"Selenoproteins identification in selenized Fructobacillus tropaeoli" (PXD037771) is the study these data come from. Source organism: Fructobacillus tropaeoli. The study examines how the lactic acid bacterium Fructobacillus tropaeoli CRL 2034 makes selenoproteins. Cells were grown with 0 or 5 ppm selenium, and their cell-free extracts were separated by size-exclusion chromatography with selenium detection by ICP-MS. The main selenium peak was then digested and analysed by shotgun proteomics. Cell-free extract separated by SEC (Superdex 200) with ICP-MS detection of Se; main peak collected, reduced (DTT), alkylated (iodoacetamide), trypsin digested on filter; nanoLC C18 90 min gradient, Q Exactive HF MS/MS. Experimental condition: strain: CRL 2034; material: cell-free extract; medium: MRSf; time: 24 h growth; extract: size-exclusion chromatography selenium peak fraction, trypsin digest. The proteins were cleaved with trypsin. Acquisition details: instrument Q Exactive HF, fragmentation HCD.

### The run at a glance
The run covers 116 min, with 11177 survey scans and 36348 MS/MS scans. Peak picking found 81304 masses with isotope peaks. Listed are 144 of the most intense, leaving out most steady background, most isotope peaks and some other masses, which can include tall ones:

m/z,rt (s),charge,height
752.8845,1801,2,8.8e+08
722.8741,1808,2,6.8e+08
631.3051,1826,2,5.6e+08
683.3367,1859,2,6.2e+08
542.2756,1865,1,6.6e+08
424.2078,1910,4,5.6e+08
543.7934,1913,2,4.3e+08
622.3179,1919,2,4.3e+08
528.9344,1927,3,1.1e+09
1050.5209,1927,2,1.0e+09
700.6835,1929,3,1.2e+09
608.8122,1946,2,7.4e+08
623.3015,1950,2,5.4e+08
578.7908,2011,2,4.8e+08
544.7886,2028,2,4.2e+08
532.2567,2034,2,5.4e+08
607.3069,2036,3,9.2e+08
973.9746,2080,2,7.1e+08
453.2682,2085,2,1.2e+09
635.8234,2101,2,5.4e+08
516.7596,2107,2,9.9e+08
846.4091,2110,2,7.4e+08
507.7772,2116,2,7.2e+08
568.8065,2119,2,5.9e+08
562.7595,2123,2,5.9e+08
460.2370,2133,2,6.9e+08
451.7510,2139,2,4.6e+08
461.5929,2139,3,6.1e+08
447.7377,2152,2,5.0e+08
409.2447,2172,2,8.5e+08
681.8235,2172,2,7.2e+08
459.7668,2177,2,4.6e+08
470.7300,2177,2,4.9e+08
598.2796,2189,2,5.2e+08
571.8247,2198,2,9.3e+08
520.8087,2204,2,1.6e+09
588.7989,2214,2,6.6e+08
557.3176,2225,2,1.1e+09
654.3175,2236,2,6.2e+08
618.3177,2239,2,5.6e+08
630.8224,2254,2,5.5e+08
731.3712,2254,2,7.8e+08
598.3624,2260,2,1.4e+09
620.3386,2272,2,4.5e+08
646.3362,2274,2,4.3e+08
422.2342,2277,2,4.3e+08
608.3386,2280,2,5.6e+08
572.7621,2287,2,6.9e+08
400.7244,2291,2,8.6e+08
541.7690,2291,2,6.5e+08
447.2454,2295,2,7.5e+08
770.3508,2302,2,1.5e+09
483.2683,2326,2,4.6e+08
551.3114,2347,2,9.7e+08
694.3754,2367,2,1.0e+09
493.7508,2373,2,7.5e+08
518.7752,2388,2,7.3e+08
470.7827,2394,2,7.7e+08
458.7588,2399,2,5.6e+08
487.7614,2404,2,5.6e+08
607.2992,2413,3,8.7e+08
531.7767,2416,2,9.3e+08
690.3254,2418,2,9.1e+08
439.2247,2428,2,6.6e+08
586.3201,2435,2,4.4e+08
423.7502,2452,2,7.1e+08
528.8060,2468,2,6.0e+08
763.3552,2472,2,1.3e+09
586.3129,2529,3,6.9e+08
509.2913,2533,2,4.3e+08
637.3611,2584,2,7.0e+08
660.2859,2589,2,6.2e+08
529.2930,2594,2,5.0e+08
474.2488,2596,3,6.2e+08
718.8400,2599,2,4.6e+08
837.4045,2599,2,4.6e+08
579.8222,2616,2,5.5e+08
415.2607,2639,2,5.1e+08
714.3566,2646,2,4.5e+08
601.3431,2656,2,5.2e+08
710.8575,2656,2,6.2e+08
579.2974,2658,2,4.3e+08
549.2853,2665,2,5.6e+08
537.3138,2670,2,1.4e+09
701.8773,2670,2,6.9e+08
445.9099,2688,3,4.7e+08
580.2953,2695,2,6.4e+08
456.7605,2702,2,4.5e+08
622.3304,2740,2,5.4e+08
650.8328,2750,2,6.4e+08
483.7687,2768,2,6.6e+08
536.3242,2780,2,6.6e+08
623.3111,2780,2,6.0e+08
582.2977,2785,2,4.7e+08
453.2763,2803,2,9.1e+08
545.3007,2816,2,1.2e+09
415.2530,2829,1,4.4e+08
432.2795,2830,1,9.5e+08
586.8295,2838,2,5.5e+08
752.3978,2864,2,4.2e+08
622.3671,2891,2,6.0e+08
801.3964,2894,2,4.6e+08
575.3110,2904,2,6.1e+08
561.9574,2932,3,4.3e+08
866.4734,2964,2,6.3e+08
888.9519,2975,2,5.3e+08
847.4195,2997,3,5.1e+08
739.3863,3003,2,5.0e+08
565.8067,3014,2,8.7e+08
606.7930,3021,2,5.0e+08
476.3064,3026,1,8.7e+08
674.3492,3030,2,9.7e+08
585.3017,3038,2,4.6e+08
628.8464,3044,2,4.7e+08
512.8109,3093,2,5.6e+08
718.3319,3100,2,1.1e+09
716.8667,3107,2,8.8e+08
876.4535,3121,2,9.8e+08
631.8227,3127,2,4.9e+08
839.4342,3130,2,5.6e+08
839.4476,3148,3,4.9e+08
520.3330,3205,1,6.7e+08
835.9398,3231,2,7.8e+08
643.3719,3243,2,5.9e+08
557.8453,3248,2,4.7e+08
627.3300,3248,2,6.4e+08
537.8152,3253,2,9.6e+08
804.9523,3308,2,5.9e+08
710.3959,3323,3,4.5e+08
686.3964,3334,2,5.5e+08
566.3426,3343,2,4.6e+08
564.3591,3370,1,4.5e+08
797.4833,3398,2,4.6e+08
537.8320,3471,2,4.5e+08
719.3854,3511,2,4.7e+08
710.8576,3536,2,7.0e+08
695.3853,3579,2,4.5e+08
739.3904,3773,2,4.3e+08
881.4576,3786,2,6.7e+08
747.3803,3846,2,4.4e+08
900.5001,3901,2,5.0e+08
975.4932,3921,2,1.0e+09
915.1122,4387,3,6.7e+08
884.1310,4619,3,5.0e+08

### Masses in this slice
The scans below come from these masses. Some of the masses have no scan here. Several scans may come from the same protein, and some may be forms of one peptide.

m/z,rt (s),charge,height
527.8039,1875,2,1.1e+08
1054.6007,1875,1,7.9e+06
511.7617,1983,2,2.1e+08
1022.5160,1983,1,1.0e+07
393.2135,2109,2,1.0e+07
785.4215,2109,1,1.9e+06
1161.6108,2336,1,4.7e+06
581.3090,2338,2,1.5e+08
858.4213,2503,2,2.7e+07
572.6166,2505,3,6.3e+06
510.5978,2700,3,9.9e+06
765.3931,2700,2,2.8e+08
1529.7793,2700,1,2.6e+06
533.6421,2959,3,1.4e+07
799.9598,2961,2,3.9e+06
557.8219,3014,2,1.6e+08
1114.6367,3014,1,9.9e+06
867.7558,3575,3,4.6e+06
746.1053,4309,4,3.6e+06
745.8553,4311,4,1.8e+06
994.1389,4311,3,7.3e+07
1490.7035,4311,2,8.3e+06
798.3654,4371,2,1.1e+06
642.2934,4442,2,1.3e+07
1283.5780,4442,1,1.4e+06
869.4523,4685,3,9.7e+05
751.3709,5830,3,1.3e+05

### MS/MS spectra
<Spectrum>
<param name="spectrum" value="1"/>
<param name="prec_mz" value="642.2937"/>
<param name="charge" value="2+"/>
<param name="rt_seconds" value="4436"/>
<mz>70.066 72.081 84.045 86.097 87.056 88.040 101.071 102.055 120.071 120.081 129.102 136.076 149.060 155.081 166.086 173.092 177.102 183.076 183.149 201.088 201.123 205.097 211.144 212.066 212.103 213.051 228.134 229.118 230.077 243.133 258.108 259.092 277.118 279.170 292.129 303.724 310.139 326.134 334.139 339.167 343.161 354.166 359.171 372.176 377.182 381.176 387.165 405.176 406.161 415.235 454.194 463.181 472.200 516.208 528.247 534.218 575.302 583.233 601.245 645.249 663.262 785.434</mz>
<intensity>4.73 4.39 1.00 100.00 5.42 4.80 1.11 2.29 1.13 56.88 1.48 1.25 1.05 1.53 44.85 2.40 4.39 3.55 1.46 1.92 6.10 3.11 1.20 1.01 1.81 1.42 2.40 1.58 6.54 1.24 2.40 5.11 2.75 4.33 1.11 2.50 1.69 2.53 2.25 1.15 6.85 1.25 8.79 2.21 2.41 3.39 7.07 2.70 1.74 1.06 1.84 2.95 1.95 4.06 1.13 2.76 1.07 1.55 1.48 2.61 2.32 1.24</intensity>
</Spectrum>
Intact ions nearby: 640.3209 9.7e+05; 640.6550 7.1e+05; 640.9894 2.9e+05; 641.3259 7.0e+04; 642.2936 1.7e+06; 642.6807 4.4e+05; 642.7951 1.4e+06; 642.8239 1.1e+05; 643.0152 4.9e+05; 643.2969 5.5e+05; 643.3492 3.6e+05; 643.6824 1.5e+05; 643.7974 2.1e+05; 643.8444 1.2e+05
Likeliest peptide: EAGFEELNDLF [firm]
Fragment ions:
86.10	L/I immonium
120.08	F immonium
166.09	y1
387.17	b4-H2O
343.16	internal-LND
230.08	internal-ND
201.12	internal-DL-CO
87.06	N immonium
259.09	internal-EE
88.04	D immonium
177.10	internal-GF-CO
279.17	y2
516.21	b5-H2O
183.08	b2-H2O
205.10	internal-GF
463.18	internal-GFEE
534.22	b5
277.12	internal-FE
405.18	b4
645.25	b6-H2O
377.18	a4
258.11	b3
173.09	a2
228.13	internal-LN
663.26	b6
102.06	a1
334.14	internal-GFE
372.18	internal-EEL
472.20	internal-ELND
201.09	b2
406.16	internal-FEE
229.12	internal-DL
354.17	internal-EEL-H2O
243.13	internal-EL
84.05	E-H2O immonium

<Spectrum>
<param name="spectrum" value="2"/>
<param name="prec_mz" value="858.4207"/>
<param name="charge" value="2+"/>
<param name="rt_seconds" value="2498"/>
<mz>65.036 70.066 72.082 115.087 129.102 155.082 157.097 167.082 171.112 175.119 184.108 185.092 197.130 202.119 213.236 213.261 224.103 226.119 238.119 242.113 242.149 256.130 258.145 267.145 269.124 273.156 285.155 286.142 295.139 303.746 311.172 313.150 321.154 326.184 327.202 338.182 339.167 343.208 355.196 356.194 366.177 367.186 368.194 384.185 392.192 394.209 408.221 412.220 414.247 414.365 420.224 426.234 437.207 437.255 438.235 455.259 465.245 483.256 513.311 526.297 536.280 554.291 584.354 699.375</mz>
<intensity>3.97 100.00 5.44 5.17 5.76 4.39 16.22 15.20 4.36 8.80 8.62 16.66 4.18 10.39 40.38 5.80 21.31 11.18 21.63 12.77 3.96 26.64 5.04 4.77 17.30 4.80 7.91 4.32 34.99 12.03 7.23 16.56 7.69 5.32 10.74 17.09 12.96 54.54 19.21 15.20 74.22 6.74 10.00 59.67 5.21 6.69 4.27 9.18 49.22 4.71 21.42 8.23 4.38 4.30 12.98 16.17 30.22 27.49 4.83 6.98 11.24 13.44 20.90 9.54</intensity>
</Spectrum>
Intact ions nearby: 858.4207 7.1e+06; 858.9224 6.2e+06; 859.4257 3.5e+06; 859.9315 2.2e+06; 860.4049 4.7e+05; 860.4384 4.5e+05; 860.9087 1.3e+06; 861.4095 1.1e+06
Likeliest peptide: AGPSAVAFSNDDAVAPAR [firm]
Fragment ions:
70.07	P immonium
366.18	b5-H2O
384.19	b5
343.21	y3
414.25	y4
295.14	b4-H2O
465.25	b6-H2O
483.26	b6
256.13	internal-PSA
238.12	internal-PSA-H2O
224.10	internal-GPS-H2O
584.35	y6
355.20	internal-PSAV
185.09	internal-PS
313.15	b4
157.10	internal-PS-CO
455.26	a6
167.08	internal-PS-H2O
356.19	a5
554.29	b7
242.11	internal-GPS
536.28	b7-H2O
226.12	b3
699.38	y7
175.12	y1
426.23	internal-PSAVA
285.16	a4
526.30	a7
72.08	V immonium
326.18	y3-NH3
258.15	internal-SAV
513.31	y5
155.08	internal-GP
171.11	internal-AV
242.15	internal-AVA

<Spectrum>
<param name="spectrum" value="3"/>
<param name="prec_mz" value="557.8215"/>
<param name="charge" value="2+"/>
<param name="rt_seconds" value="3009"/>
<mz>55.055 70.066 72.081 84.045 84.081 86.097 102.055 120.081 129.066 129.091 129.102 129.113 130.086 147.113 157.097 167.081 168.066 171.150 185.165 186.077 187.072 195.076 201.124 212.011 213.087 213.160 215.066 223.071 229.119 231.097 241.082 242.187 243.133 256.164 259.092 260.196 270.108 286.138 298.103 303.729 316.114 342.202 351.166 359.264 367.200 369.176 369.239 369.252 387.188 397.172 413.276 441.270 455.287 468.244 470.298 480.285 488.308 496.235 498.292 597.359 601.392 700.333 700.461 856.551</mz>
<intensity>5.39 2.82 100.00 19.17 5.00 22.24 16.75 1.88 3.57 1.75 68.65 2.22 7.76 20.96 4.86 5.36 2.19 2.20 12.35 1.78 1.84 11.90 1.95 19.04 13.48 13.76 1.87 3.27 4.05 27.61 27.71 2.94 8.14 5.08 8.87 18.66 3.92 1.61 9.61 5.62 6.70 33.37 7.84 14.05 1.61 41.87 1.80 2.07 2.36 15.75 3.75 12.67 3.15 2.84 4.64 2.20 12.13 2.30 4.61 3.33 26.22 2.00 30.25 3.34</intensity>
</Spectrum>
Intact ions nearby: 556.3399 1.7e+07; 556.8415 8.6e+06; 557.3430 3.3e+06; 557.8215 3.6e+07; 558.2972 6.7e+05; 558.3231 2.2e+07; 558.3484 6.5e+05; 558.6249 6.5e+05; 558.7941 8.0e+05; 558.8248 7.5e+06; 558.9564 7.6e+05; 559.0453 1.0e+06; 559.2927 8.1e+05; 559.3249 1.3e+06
Likeliest peptide: EEGVVLEVIK [firm]
Fragment ions:
72.08	V immonium
129.10	y1-H2O
342.20	internal-VLE
700.46	y6
241.08	b2-H2O
231.10	a2
601.39	y5
86.10	L/I immonium
147.11	y1
84.05	E-H2O immonium
260.20	y2
102.06	a1
397.17	b4-H2O
359.26	y3
213.16	internal-VL
441.27	internal-VVLE
185.17	internal-VL-CO
488.31	y4
298.10	b3-H2O
259.09	b2
243.13	internal-LE
130.09	y1-NH3
316.11	b3
256.16	internal-GVV
84.08	K-NH3 immonium
157.10	internal-GV
470.30	y4-H2O
229.12	internal-EV
856.55	y8
455.29	internal-LEVI
242.19	y2-H2O
496.24	b5-H2O
369.25	internal-GVVL
201.12	internal-EV-CO
187.07	internal-EG
286.14	internal-EGV

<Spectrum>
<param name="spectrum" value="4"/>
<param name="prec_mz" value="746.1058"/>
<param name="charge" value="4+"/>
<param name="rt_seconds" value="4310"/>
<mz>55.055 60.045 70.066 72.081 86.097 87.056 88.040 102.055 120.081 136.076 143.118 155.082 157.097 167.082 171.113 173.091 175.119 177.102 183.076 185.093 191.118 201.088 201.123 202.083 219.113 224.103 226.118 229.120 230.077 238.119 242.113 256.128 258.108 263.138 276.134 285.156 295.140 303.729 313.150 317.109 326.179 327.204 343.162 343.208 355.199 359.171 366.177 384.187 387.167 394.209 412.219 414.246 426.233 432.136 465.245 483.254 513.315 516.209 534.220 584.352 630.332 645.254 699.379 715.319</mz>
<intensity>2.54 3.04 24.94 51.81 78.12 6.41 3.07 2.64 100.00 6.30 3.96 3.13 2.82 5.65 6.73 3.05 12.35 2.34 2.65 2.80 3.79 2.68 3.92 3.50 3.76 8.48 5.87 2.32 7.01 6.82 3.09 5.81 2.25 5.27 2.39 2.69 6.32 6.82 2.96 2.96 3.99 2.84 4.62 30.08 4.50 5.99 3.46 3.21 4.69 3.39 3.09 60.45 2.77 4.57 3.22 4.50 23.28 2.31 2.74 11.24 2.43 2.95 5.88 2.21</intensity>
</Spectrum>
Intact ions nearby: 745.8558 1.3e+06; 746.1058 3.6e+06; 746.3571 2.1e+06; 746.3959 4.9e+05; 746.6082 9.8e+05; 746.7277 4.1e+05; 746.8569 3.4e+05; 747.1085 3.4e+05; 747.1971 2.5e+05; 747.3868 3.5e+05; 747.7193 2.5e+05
Likeliest peptide: EAGFEELNDLFAGPSAVAFSNDDAVAPAR isolated at M+1 [good]
Fragment ions:
120.08	F immonium
86.10	L/I immonium
414.25	y4
72.08	V immonium
343.21	y3
70.07	P immonium
513.32	y5
175.12	y1
584.35	y6
224.10	internal-GPS-H2O
230.08	internal-ND
238.12	internal-PSA-H2O
171.11	internal-AV
87.06	N immonium
699.38	y7
226.12	internal-AGP
256.13	internal-PSA
167.08	internal-PS-H2O
387.17	b4-H2O
343.16	internal-LND
432.14	internal-SNDD
355.20	internal-PSAV
326.18	y3-NH3
143.12	internal-AV-CO
201.12	internal-DL-CO
191.12	internal-FA-CO
219.11	internal-FA
202.08	internal-SN
155.08	internal-GP
242.11	internal-GPS
88.04	D immonium
173.09	a2
60.05	S immonium
317.11	internal-SND
313.15	internal-AGPS
645.25	b6-H2O
157.10	internal-PS-CO
185.09	internal-PS
426.23	internal-PSAVA
534.22	b5
201.09	b2
183.08	b2-H2O
102.06	a1
276.13	internal-AGF
229.12	internal-DL
516.21	b5-H2O
258.11	b3

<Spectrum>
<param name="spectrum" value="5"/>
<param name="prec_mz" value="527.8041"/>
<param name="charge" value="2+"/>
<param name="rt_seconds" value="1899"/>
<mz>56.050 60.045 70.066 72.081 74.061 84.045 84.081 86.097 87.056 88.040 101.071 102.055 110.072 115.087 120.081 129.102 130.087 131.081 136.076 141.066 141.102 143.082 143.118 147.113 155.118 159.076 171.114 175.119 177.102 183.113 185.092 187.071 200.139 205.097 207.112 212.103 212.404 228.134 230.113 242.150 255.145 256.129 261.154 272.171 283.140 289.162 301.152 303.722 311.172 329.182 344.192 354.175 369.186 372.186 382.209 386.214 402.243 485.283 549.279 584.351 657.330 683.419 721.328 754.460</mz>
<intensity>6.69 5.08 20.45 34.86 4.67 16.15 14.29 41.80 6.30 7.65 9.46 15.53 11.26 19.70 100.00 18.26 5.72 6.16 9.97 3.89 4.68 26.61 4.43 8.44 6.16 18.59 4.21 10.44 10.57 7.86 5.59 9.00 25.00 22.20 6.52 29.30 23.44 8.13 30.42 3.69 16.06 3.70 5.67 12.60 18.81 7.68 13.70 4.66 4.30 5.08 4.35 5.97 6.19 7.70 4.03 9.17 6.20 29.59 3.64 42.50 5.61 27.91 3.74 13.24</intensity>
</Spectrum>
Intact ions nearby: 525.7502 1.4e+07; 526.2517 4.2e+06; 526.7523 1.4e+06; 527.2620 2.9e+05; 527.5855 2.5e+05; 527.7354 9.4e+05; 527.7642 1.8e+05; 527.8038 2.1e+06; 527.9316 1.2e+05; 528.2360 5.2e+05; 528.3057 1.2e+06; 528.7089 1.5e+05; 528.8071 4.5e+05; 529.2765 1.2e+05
Likeliest peptide: AASAAVVVNPR [firm]
Fragment ions:
584.35	y5
72.08	V immonium
230.11	b3
485.28	y4
212.10	b3-H2O
683.42	y6
143.08	b2
70.07	P immonium
115.09	a2
283.14	b4-H2O
159.08	internal-AS
255.15	y2-NH3
301.15	b4
754.46	y7
272.17	y2
175.12	y1
386.21	y3
372.19	b5
87.06	N immonium
369.19	y3-NH3
131.08	internal-AS-CO
354.18	b5-H2O
60.05	S immonium
329.18	internal-SAAV
143.12	internal-AV-CO
344.19	a5
311.17	internal-VNP
171.11	internal-AV
141.07	internal-AS-H2O
242.15	internal-AAV

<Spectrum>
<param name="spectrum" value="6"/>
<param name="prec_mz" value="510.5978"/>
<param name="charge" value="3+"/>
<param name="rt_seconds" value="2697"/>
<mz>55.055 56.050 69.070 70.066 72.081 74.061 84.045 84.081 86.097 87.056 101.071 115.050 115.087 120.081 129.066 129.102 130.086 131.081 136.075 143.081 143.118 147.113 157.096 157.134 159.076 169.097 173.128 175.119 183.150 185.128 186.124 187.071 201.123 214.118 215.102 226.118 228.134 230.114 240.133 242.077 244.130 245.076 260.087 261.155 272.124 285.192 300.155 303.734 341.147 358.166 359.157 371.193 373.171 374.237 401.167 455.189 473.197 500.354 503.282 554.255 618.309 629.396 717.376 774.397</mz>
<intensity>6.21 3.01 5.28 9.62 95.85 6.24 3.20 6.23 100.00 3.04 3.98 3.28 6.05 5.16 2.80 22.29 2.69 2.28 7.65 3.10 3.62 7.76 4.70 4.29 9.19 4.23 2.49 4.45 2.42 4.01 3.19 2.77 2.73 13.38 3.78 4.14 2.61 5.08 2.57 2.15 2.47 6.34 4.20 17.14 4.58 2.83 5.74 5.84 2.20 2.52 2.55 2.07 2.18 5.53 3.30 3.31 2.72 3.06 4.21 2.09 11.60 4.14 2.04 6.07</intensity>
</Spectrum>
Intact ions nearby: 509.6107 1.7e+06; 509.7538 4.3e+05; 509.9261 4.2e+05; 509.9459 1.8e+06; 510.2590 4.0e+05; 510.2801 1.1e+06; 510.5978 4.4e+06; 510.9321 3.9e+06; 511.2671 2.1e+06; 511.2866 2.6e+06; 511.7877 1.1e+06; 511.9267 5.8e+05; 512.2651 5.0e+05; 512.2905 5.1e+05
Likeliest peptide: GGVVDGSIAGVDEINK [firm]
Fragment ions:
86.10	L/I immonium
72.08	V immonium
129.10	y1-H2O
261.16	y2
214.12	b3
618.31	y5
147.11	y1
245.08	internal-DE
74.06	y1^2+
84.08	K-NH3 immonium
774.40	y7
374.24	y3
157.10	internal-GV
272.12	internal-VDG
157.13	internal-IA-CO
503.28	y4
260.09	internal-DGS
185.13	internal-IA
101.07	internal-AG-CO
215.10	internal-VD
401.17	internal-GVDE
115.05	b2
84.05	E-H2O immonium
186.12	a3
87.06	a2
129.07	internal-AG
201.12	internal-SI
130.09	y1-NH3
228.13	internal-IN
359.16	internal-VDGS
173.13	internal-SI-CO
244.13	y2-NH3
131.08	y2^2+
373.17	internal-DGSI
242.08	internal-DGS-H2O
554.26	b7-H2O
371.19	internal-GVVD
717.38	y6

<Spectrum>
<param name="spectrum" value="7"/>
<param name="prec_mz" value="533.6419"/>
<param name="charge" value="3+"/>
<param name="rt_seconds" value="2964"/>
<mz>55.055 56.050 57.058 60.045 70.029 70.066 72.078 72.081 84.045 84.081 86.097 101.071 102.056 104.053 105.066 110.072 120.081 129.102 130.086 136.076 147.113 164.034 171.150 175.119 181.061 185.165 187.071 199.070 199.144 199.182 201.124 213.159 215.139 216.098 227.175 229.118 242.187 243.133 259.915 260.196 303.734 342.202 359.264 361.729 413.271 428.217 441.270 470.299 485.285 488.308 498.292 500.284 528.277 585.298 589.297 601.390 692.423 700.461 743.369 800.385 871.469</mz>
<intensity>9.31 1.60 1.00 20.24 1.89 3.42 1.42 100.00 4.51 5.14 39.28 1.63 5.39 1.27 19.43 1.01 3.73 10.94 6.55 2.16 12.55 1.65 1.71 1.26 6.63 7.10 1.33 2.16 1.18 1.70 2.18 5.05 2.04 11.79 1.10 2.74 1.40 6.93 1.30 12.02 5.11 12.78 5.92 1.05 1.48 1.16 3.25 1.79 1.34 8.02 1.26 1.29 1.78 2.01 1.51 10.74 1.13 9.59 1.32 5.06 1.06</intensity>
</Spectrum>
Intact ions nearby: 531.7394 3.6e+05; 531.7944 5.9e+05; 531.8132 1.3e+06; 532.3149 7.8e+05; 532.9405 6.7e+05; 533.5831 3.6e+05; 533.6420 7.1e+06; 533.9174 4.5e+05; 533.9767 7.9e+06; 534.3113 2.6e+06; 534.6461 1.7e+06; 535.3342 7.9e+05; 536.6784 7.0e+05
Against scan 3, the neutral mass is about 484.28 Da heavier. Recurring here: scan 3's y1, y2, y3, y4, y5 and y6. Shifted by that mass: that scan's b2 to 743.37 (b6 here), b3 to 800.39 (b7 here).
Likeliest peptide: SQLREEGVVLEVIK [firm]
Fragment ions:
72.08	V immonium
86.10	L/I immonium
60.05	a1
342.20	internal-VLE
147.11	y1
260.20	y2
216.10	b2
129.10	y1-H2O
601.39	y5
700.46	y6
488.31	y4
185.17	internal-VL-CO
243.13	internal-LE
130.09	y1-NH3
359.26	y3
102.06	E immonium
84.08	K-NH3 immonium
800.39	b7
213.16	internal-VL
84.05	E-H2O immonium
441.27	internal-VVLE
229.12	internal-EV
201.12	internal-EV-CO
199.07	b2-NH3
215.14	internal-LE-CO
470.30	y4-H2O
528.28	internal-LREE
171.15	internal-VV-CO
101.07	Q immonium
242.19	y2-H2O
485.29	b4
187.07	internal-EG
743.37	b6
199.14	internal-VV

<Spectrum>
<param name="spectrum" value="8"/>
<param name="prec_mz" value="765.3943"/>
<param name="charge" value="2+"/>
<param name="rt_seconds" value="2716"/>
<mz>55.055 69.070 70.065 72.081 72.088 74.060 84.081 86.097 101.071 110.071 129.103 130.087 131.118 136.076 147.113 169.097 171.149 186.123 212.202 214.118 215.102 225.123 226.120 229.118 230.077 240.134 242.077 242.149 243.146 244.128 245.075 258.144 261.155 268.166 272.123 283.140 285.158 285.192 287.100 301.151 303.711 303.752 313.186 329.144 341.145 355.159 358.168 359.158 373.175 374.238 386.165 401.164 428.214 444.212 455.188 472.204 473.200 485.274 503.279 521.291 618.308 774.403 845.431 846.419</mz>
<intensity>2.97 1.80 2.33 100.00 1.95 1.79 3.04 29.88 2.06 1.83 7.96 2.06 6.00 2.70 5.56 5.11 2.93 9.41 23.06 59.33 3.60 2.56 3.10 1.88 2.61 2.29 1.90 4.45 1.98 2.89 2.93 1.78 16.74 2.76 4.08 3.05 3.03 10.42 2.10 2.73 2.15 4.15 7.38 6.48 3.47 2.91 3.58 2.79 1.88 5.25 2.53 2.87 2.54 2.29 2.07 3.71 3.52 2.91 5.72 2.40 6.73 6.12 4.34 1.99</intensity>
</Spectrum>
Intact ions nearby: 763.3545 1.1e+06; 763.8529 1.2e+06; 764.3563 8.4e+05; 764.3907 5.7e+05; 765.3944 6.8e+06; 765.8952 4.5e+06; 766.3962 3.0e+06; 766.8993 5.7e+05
The same neutral mass as scan 6, at another charge and at about the same time. The peaks in common include that scan's b3, y1, y2, y3, y4, y5 and y7.
Likeliest peptide: GGVVDGSIAGVDEINK [firm]
Fragment ions:
72.08	V immonium
214.12	b3
86.10	L/I immonium
261.16	y2
285.19	a4
186.12	a3
129.10	y1-H2O
313.19	b4
618.31	y5
774.40	y7
503.28	y4
147.11	y1
374.24	y3
242.15	internal-IAG
845.43	y8
272.12	internal-VDG
472.20	internal-DEIN
215.10	internal-VD
84.08	K-NH3 immonium
245.08	internal-DE
485.27	y4-H2O
244.13	y2-NH3
401.16	internal-GVDE
359.16	internal-VDGS
428.21	b5
240.13	internal-GSI-H2O
130.09	y1-NH3
243.15	y2-H2O
258.14	internal-GSI

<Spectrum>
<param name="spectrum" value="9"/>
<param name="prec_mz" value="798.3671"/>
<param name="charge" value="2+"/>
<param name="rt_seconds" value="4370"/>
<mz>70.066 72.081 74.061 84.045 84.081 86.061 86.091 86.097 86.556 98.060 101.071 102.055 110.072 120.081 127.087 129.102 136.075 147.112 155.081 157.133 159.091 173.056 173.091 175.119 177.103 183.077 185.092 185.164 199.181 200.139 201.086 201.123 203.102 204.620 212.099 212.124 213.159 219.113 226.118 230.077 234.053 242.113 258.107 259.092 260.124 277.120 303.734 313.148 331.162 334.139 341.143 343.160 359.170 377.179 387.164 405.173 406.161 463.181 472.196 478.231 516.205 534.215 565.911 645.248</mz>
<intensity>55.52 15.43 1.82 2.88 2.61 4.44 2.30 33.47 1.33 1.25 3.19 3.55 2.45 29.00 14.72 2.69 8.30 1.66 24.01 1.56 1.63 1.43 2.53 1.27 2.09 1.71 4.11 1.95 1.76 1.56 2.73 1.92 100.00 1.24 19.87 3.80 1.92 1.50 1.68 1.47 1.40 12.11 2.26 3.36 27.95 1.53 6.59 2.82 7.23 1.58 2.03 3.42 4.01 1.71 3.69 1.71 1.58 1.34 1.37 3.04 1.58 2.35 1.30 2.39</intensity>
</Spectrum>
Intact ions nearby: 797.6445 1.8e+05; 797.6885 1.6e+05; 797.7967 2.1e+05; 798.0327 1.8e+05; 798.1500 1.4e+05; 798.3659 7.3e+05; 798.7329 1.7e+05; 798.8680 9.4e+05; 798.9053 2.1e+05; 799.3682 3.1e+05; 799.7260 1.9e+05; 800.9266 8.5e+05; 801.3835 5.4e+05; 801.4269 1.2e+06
Compared with scan 1, this peptide measures about 312.15 Da heavier. The peaks in common include scan 1's b2, b3, b4 and b5. Shifted by that mass: scan 1's y1 to 478.23 (y5 here).
Likeliest peptide: EAGFEELNDLFAGPS [firm]
Fragment ions:
203.10	y2
70.07	P immonium
86.10	L/I immonium
120.08	F immonium
260.12	y3
155.08	internal-GP
127.09	internal-GP-CO
242.11	y3-H2O
331.16	y4
185.09	y2-H2O
387.16	b4-H2O
102.06	a1
343.16	internal-LND
259.09	internal-EE
478.23	y5
84.05	E-H2O immonium
313.15	y4-H2O
201.09	b2
173.09	a2
645.25	b6-H2O
534.22	b5
258.11	b3
183.08	b2-H2O
377.18	a4
405.17	b4
226.12	internal-AGP
406.16	internal-FEE
516.21	b5-H2O
334.14	internal-GFE
219.11	internal-FA
230.08	internal-ND
463.18	internal-GFEE

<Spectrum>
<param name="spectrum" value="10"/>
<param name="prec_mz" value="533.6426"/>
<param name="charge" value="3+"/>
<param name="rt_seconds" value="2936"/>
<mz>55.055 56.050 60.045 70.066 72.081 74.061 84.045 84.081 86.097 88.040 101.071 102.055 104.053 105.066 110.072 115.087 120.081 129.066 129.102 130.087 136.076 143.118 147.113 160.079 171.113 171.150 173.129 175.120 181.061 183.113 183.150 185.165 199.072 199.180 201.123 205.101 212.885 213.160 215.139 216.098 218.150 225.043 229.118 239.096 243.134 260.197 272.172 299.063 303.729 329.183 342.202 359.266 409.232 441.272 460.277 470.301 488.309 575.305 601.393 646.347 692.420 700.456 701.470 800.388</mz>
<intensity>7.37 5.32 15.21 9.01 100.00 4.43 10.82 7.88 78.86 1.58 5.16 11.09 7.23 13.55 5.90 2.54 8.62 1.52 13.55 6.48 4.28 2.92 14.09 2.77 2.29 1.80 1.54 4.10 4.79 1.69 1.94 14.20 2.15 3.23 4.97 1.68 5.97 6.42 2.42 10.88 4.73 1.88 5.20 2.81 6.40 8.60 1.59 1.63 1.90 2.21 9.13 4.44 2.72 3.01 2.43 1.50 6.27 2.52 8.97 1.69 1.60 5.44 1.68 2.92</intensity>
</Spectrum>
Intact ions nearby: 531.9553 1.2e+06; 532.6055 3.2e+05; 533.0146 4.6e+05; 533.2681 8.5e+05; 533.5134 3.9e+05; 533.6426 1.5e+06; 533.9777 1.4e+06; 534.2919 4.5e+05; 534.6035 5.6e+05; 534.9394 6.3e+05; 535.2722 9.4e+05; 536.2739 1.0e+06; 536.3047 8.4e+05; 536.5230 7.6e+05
The same precursor as scan 7 and at about the same time. Shared peaks include that scan's b2, b7, y1, y2, y3, y4, y5 and y6.
Likeliest peptide: SQLREEGVVLEVIK [firm]
Fragment ions:
72.08	V immonium
86.10	L/I immonium
60.05	a1
185.17	internal-VL-CO
147.11	y1
129.10	y1-H2O
102.06	E immonium
216.10	b2
84.05	E-H2O immonium
342.20	internal-VLE
601.39	y5
260.20	y2
84.08	K-NH3 immonium
130.09	y1-NH3
213.16	internal-VL
243.13	internal-LE
488.31	y4
700.46	y6
229.12	internal-EV
101.07	Q immonium
201.12	internal-EV-CO
359.27	y3
74.06	y1^2+
441.27	internal-VVLE
800.39	b7
215.14	internal-LE-CO
329.18	b3
199.07	b2-NH3
692.42	y12^2+
470.30	y4-H2O

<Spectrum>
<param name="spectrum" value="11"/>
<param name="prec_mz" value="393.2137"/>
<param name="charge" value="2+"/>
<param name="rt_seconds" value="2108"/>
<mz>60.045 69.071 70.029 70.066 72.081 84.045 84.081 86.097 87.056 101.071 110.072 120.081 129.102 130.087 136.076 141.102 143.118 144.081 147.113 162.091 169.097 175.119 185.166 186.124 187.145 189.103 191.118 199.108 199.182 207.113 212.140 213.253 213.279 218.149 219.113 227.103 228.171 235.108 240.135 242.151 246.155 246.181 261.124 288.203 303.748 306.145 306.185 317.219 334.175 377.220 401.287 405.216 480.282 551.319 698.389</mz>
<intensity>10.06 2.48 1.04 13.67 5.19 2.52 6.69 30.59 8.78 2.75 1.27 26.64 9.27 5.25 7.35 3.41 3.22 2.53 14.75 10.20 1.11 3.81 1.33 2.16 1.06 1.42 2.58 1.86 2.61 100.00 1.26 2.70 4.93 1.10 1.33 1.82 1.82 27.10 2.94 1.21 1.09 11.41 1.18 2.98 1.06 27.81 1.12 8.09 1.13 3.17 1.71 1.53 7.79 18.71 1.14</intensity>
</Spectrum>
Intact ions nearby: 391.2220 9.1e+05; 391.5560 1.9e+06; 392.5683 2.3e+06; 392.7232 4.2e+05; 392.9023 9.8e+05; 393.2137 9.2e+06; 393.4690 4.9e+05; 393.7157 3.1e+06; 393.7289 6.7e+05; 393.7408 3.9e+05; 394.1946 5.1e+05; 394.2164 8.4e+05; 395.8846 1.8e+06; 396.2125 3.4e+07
Likeliest peptide: SFAYAVK [firm]
Fragment ions:
207.11	a2
306.15	b3
235.11	b2
120.08	F immonium
551.32	y5
147.11	y1
246.18	y2
60.05	a1
129.10	y1-H2O
317.22	y3
480.28	y4
136.08	Y immonium
84.08	K-NH3 immonium
130.09	y1-NH3
72.08	V immonium
191.12	internal-FA-CO
228.17	y2-H2O
405.22	internal-AYAV
219.11	internal-FA
698.39	y6
334.18	internal-YAV

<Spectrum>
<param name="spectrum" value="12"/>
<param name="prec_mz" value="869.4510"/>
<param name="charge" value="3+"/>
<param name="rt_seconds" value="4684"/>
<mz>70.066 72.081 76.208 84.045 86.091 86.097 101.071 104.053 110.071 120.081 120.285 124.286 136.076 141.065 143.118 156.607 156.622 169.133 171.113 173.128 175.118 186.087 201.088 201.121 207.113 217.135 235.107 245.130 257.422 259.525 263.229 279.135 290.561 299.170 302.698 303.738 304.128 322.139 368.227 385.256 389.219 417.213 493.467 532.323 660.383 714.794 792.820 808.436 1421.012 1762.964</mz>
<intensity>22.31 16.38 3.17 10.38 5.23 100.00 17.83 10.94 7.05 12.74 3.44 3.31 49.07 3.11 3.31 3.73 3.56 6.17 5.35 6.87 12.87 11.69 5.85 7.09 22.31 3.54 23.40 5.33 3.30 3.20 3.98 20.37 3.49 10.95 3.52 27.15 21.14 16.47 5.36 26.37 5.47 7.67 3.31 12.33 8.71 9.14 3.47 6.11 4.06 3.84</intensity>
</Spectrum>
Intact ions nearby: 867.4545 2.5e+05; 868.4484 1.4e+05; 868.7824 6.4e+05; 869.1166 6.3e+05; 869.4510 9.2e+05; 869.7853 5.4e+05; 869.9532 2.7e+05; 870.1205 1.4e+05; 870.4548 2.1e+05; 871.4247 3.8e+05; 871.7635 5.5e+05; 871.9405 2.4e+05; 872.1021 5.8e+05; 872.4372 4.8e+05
Likeliest peptide: YASLPSHEGLLGQLMAEFQFPIR isolated at M+2 [good]
Fragment ions:
86.10	L/I immonium
136.08	Y immonium
385.26	y3
235.11	b2
70.07	P immonium
207.11	a2
304.13	b3-H2O
101.07	Q immonium
322.14	b3
175.12	y1
120.08	F immonium
532.32	y4
186.09	internal-GQ
299.17	internal-LGQ
104.05	M immonium
84.05	E-H2O immonium
660.38	y5
417.21	b4-H2O
201.12	internal-SL
110.07	H immonium
173.13	internal-SL-CO
201.09	internal-AE
368.23	y3-NH3
171.11	internal-GL
245.13	internal-LM
217.14	internal-LM-CO
143.12	internal-GL-CO

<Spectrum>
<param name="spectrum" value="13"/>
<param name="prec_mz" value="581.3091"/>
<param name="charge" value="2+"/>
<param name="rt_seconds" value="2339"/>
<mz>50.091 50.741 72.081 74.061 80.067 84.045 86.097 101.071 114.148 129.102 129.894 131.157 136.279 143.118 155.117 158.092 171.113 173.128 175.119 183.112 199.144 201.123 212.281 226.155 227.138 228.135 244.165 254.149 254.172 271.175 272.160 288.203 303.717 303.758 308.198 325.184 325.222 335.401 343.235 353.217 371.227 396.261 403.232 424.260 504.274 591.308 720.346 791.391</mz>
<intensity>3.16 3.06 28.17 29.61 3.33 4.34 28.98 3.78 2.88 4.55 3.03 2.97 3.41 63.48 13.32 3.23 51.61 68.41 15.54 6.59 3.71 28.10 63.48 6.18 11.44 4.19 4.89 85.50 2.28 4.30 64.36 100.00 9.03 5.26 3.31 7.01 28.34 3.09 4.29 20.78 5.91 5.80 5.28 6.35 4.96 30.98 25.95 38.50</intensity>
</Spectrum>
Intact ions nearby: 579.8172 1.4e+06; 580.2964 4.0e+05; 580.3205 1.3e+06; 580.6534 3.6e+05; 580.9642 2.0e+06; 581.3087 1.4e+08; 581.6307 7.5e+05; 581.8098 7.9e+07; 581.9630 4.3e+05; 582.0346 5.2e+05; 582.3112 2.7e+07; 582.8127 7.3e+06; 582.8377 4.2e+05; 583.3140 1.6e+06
Likeliest peptide: GLTVAESTDLR [firm]
Fragment ions:
288.20	y2
254.15	b3-H2O
173.13	internal-TV-CO
272.16	b3
143.12	a2
171.11	b2
791.39	y7
591.31	y5
74.06	T immonium
86.10	L/I immonium
72.08	V immonium
201.12	internal-TV
720.35	y6
353.22	b4-H2O
175.12	y1
183.11	internal-TV-H2O
424.26	b5-H2O
371.23	b4
403.23	y3
504.27	y4
244.17	a3
84.05	E-H2O immonium
271.18	y2-NH3
343.24	a4
158.09	y1-NH3

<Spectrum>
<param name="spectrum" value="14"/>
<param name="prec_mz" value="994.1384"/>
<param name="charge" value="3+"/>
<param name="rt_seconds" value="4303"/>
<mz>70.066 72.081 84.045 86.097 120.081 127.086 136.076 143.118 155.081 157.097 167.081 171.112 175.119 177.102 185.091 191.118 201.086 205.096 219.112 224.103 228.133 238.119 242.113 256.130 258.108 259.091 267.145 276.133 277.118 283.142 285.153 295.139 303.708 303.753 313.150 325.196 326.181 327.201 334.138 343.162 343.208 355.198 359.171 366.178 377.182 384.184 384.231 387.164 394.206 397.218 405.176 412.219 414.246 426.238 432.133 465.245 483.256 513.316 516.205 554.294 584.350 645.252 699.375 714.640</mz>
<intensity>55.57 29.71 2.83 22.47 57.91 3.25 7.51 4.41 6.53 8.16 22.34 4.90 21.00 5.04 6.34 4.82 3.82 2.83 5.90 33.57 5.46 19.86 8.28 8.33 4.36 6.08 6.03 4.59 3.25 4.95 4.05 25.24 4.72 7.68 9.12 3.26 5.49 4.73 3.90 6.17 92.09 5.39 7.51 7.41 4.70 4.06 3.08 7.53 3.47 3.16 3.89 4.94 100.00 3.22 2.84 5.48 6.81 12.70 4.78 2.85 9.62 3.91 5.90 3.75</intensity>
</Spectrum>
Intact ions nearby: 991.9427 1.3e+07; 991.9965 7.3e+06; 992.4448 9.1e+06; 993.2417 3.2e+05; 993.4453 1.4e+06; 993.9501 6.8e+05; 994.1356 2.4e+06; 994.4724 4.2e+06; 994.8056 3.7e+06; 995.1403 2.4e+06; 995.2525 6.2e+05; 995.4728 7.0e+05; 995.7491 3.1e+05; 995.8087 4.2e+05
Compared with scan 2, this peptide measures about 1264.57 Da heavier. The peaks in common include that scan's y1, y3, y4, y5, y6 and y7.
Likeliest peptide: EAGFEELNDLFAGPSAVAFSNDDAVAPAR [good]
Fragment ions:
414.25	y4
343.21	y3
120.08	F immonium
70.07	P immonium
224.10	internal-GPS-H2O
72.08	V immonium
86.10	L/I immonium
167.08	internal-PS-H2O
175.12	y1
238.12	internal-PSA-H2O
513.32	y5
584.35	y6
313.15	internal-AGPS
256.13	internal-PSA
242.11	internal-GPS
157.10	internal-PS-CO
387.16	b4-H2O
155.08	internal-GP
185.09	internal-PS
343.16	internal-LND
259.09	internal-EE
699.38	y7
219.11	internal-FA
326.18	y3-NH3
228.13	internal-LN
355.20	internal-PSAV
177.10	internal-GF-CO
171.11	internal-AV
191.12	internal-FA-CO
516.21	b5-H2O
377.18	a4
276.13	internal-AGF
143.12	internal-AV-CO
258.11	b3
645.25	b6-H2O
334.14	internal-GFE
405.18	b4
201.09	b2
325.20	y3-H2O
277.12	internal-FE
127.09	internal-GP-CO
397.22	y4-NH3
432.13	internal-SNDD
205.10	internal-GF
84.05	E-H2O immonium

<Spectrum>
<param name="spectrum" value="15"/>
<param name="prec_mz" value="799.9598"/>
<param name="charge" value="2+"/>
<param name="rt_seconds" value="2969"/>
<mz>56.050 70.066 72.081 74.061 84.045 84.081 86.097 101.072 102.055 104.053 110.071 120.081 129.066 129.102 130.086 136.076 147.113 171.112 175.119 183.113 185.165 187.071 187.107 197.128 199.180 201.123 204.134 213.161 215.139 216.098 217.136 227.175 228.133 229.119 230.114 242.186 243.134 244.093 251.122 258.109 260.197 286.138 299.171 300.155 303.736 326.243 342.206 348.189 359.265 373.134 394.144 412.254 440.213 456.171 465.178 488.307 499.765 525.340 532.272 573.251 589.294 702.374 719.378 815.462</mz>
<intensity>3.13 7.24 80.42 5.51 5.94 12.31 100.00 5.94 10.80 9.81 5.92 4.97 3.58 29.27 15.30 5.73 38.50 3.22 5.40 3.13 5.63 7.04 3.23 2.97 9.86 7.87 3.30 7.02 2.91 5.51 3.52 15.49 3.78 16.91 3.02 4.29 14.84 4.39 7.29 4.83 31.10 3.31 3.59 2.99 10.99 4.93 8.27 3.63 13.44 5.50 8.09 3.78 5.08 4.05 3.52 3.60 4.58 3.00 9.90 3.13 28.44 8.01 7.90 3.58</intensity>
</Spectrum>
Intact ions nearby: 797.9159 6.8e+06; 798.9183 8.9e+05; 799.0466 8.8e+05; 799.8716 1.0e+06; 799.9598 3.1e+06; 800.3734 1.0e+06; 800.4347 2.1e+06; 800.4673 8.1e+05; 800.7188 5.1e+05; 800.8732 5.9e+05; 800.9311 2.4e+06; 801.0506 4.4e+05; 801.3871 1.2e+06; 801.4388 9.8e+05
The same neutral mass as scan 10, at another charge. The peaks in common include that scan's b2, y1, y2, y3 and y4.
Likeliest peptide: SQLREEGVVLEVIK [good]
Fragment ions:
86.10	L/I immonium
72.08	V immonium
147.11	y1
260.20	y2
129.10	y1-H2O
130.09	y1-NH3
243.13	internal-LE
359.27	y3
84.08	K-NH3 immonium
102.06	E immonium
187.07	internal-EG
213.16	internal-VL
101.07	Q immonium
84.05	E-H2O immonium
185.17	internal-VL-CO
216.10	b2
499.77	b9^2+
242.19	y2-H2O
488.31	y4
286.14	internal-EGV
215.14	internal-LE-CO
Likely also present: IDAGETVVLIGPSGSGK (2+, m/z 800.43): y2 204.13, b2 229.12, b3 300.16, y4 348.19, y6 532.27, y7 589.29, y8 702.37, y9 815.46

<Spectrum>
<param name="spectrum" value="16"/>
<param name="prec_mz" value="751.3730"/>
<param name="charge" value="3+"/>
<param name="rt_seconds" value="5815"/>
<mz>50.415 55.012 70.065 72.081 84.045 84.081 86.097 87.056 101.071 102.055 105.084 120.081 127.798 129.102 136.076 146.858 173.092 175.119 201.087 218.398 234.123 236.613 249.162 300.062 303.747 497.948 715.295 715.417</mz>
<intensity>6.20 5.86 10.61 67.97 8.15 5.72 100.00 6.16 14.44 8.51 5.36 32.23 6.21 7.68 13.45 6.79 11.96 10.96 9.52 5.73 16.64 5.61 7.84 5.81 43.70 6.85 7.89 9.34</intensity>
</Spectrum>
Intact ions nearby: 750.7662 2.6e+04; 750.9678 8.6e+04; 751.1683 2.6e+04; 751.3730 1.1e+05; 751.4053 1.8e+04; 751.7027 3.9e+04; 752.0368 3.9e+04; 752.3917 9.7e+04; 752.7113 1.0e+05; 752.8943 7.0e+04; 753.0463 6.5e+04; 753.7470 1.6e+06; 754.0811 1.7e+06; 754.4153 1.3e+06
Likeliest peptide: unidentified

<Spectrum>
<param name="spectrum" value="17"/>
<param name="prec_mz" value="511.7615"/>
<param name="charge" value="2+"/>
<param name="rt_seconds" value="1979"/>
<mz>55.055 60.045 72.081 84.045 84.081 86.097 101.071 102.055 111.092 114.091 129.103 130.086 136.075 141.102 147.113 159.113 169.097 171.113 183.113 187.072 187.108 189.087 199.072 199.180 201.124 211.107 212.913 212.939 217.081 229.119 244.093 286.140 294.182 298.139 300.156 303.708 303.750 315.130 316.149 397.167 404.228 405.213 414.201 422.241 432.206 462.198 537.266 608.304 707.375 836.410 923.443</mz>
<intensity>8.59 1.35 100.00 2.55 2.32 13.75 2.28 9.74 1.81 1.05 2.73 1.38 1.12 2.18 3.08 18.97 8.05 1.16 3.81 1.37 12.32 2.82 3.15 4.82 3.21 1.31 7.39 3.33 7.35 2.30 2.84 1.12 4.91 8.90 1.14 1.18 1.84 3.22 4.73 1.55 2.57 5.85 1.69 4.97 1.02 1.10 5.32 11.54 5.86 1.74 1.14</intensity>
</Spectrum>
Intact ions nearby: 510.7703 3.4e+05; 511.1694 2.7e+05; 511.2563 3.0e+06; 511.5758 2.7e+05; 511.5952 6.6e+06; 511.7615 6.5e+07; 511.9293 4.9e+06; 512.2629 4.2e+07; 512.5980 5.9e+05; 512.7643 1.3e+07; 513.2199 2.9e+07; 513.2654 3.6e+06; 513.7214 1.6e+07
Likeliest peptide: VSEVADQFK [firm]
Fragment ions:
72.08	V immonium
159.11	a2
187.11	b2
608.30	y5
102.06	E immonium
298.14	b3-H2O
169.10	b2-H2O
217.08	internal-SE
707.38	y6
405.21	y3-NH3
537.27	y4
422.24	y3
294.18	y2
316.15	b3
315.13	internal-ADQ
201.12	internal-EV-CO
199.07	internal-SE-H2O
147.11	y1
244.09	internal-DQ
189.09	internal-SE-CO
129.10	y1-H2O
404.23	y3-H2O
84.05	E-H2O immonium
84.08	K-NH3 immonium
229.12	internal-EV
101.07	Q immonium
836.41	y7
414.20	internal-VADQ
130.09	y1-NH3
187.07	internal-AD
60.05	S immonium
211.11	internal-EV-H2O
171.11	internal-VA
923.44	y8
300.16	internal-EVA
286.14	internal-VAD
462.20	internal-ADQF

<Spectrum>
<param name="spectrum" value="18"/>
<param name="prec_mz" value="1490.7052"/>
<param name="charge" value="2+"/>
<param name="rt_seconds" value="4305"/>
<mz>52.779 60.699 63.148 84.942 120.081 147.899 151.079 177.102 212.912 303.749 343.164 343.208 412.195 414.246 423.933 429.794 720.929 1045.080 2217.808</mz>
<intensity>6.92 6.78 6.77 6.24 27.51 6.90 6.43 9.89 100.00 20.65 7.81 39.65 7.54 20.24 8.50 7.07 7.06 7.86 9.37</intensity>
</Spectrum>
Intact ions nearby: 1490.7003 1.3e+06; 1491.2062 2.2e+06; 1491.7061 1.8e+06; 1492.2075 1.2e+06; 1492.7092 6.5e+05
Likeliest peptide: EAGFEELNDLFAGPSAVAFSNDDAVAPAR [tentative]
Fragment ions:
343.21	y3
120.08	F immonium
414.25	y4

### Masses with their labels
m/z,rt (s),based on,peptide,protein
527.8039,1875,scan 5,AASAAVVVNPR,rplJ
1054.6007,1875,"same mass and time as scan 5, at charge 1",AASAAVVVNPR,rplJ
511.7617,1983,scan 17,VSEVADQFK,rplJ
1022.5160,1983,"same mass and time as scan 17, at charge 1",VSEVADQFK,rplJ
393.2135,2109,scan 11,SFAYAVK,rplJ
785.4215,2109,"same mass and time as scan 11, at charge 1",SFAYAVK,rplJ
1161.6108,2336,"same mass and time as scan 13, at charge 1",GLTVAESTDLR,rplJ
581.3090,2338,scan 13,GLTVAESTDLR,rplJ
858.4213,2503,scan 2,AGPSAVAFSNDDAVAPAR,rplJ
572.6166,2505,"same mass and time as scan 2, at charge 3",AGPSAVAFSNDDAVAPAR,rplJ
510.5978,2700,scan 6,GGVVDGSIAGVDEINK,rplJ
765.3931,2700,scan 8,GGVVDGSIAGVDEINK,rplJ
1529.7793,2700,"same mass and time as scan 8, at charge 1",GGVVDGSIAGVDEINK,rplJ
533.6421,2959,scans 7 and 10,SQLREEGVVLEVIK,rplJ
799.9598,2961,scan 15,SQLREEGVVLEVIK,rplJ
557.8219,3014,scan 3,EEGVVLEVIK,rplJ
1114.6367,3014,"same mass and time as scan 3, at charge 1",EEGVVLEVIK,rplJ
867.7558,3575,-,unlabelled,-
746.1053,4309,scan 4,EAGFEELNDLFAGPSAVAFSNDDAVAPAR isolated at M+1,rplJ
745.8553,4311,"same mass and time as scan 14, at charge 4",EAGFEELNDLFAGPSAVAFSNDDAVAPAR,rplJ
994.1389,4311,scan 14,EAGFEELNDLFAGPSAVAFSNDDAVAPAR,rplJ
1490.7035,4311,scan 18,EAGFEELNDLFAGPSAVAFSNDDAVAPAR (uncertain),"rplJ, if the peptide is right"
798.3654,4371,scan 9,EAGFEELNDLFAGPS,rplJ
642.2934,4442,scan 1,EAGFEELNDLF,rplJ
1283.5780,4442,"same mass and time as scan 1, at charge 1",EAGFEELNDLF,rplJ
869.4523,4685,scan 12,YASLPSHEGLLGQLMAEFQFPIR isolated at M+2,rplJ
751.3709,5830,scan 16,unlabelled,-

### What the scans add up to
- Scans 1, 2, 3, 4, 5, 6, 7, 8, 9, 10, 11, 12, 13, 14, 15 and 17: 12 peptides of Large ribosomal subunit protein uL10 (rplJ, A0A3F3HHF4). These scans cover residues 13-57, 67-95 and 111-156 of its 172 residues. Scan 18 may belong here too.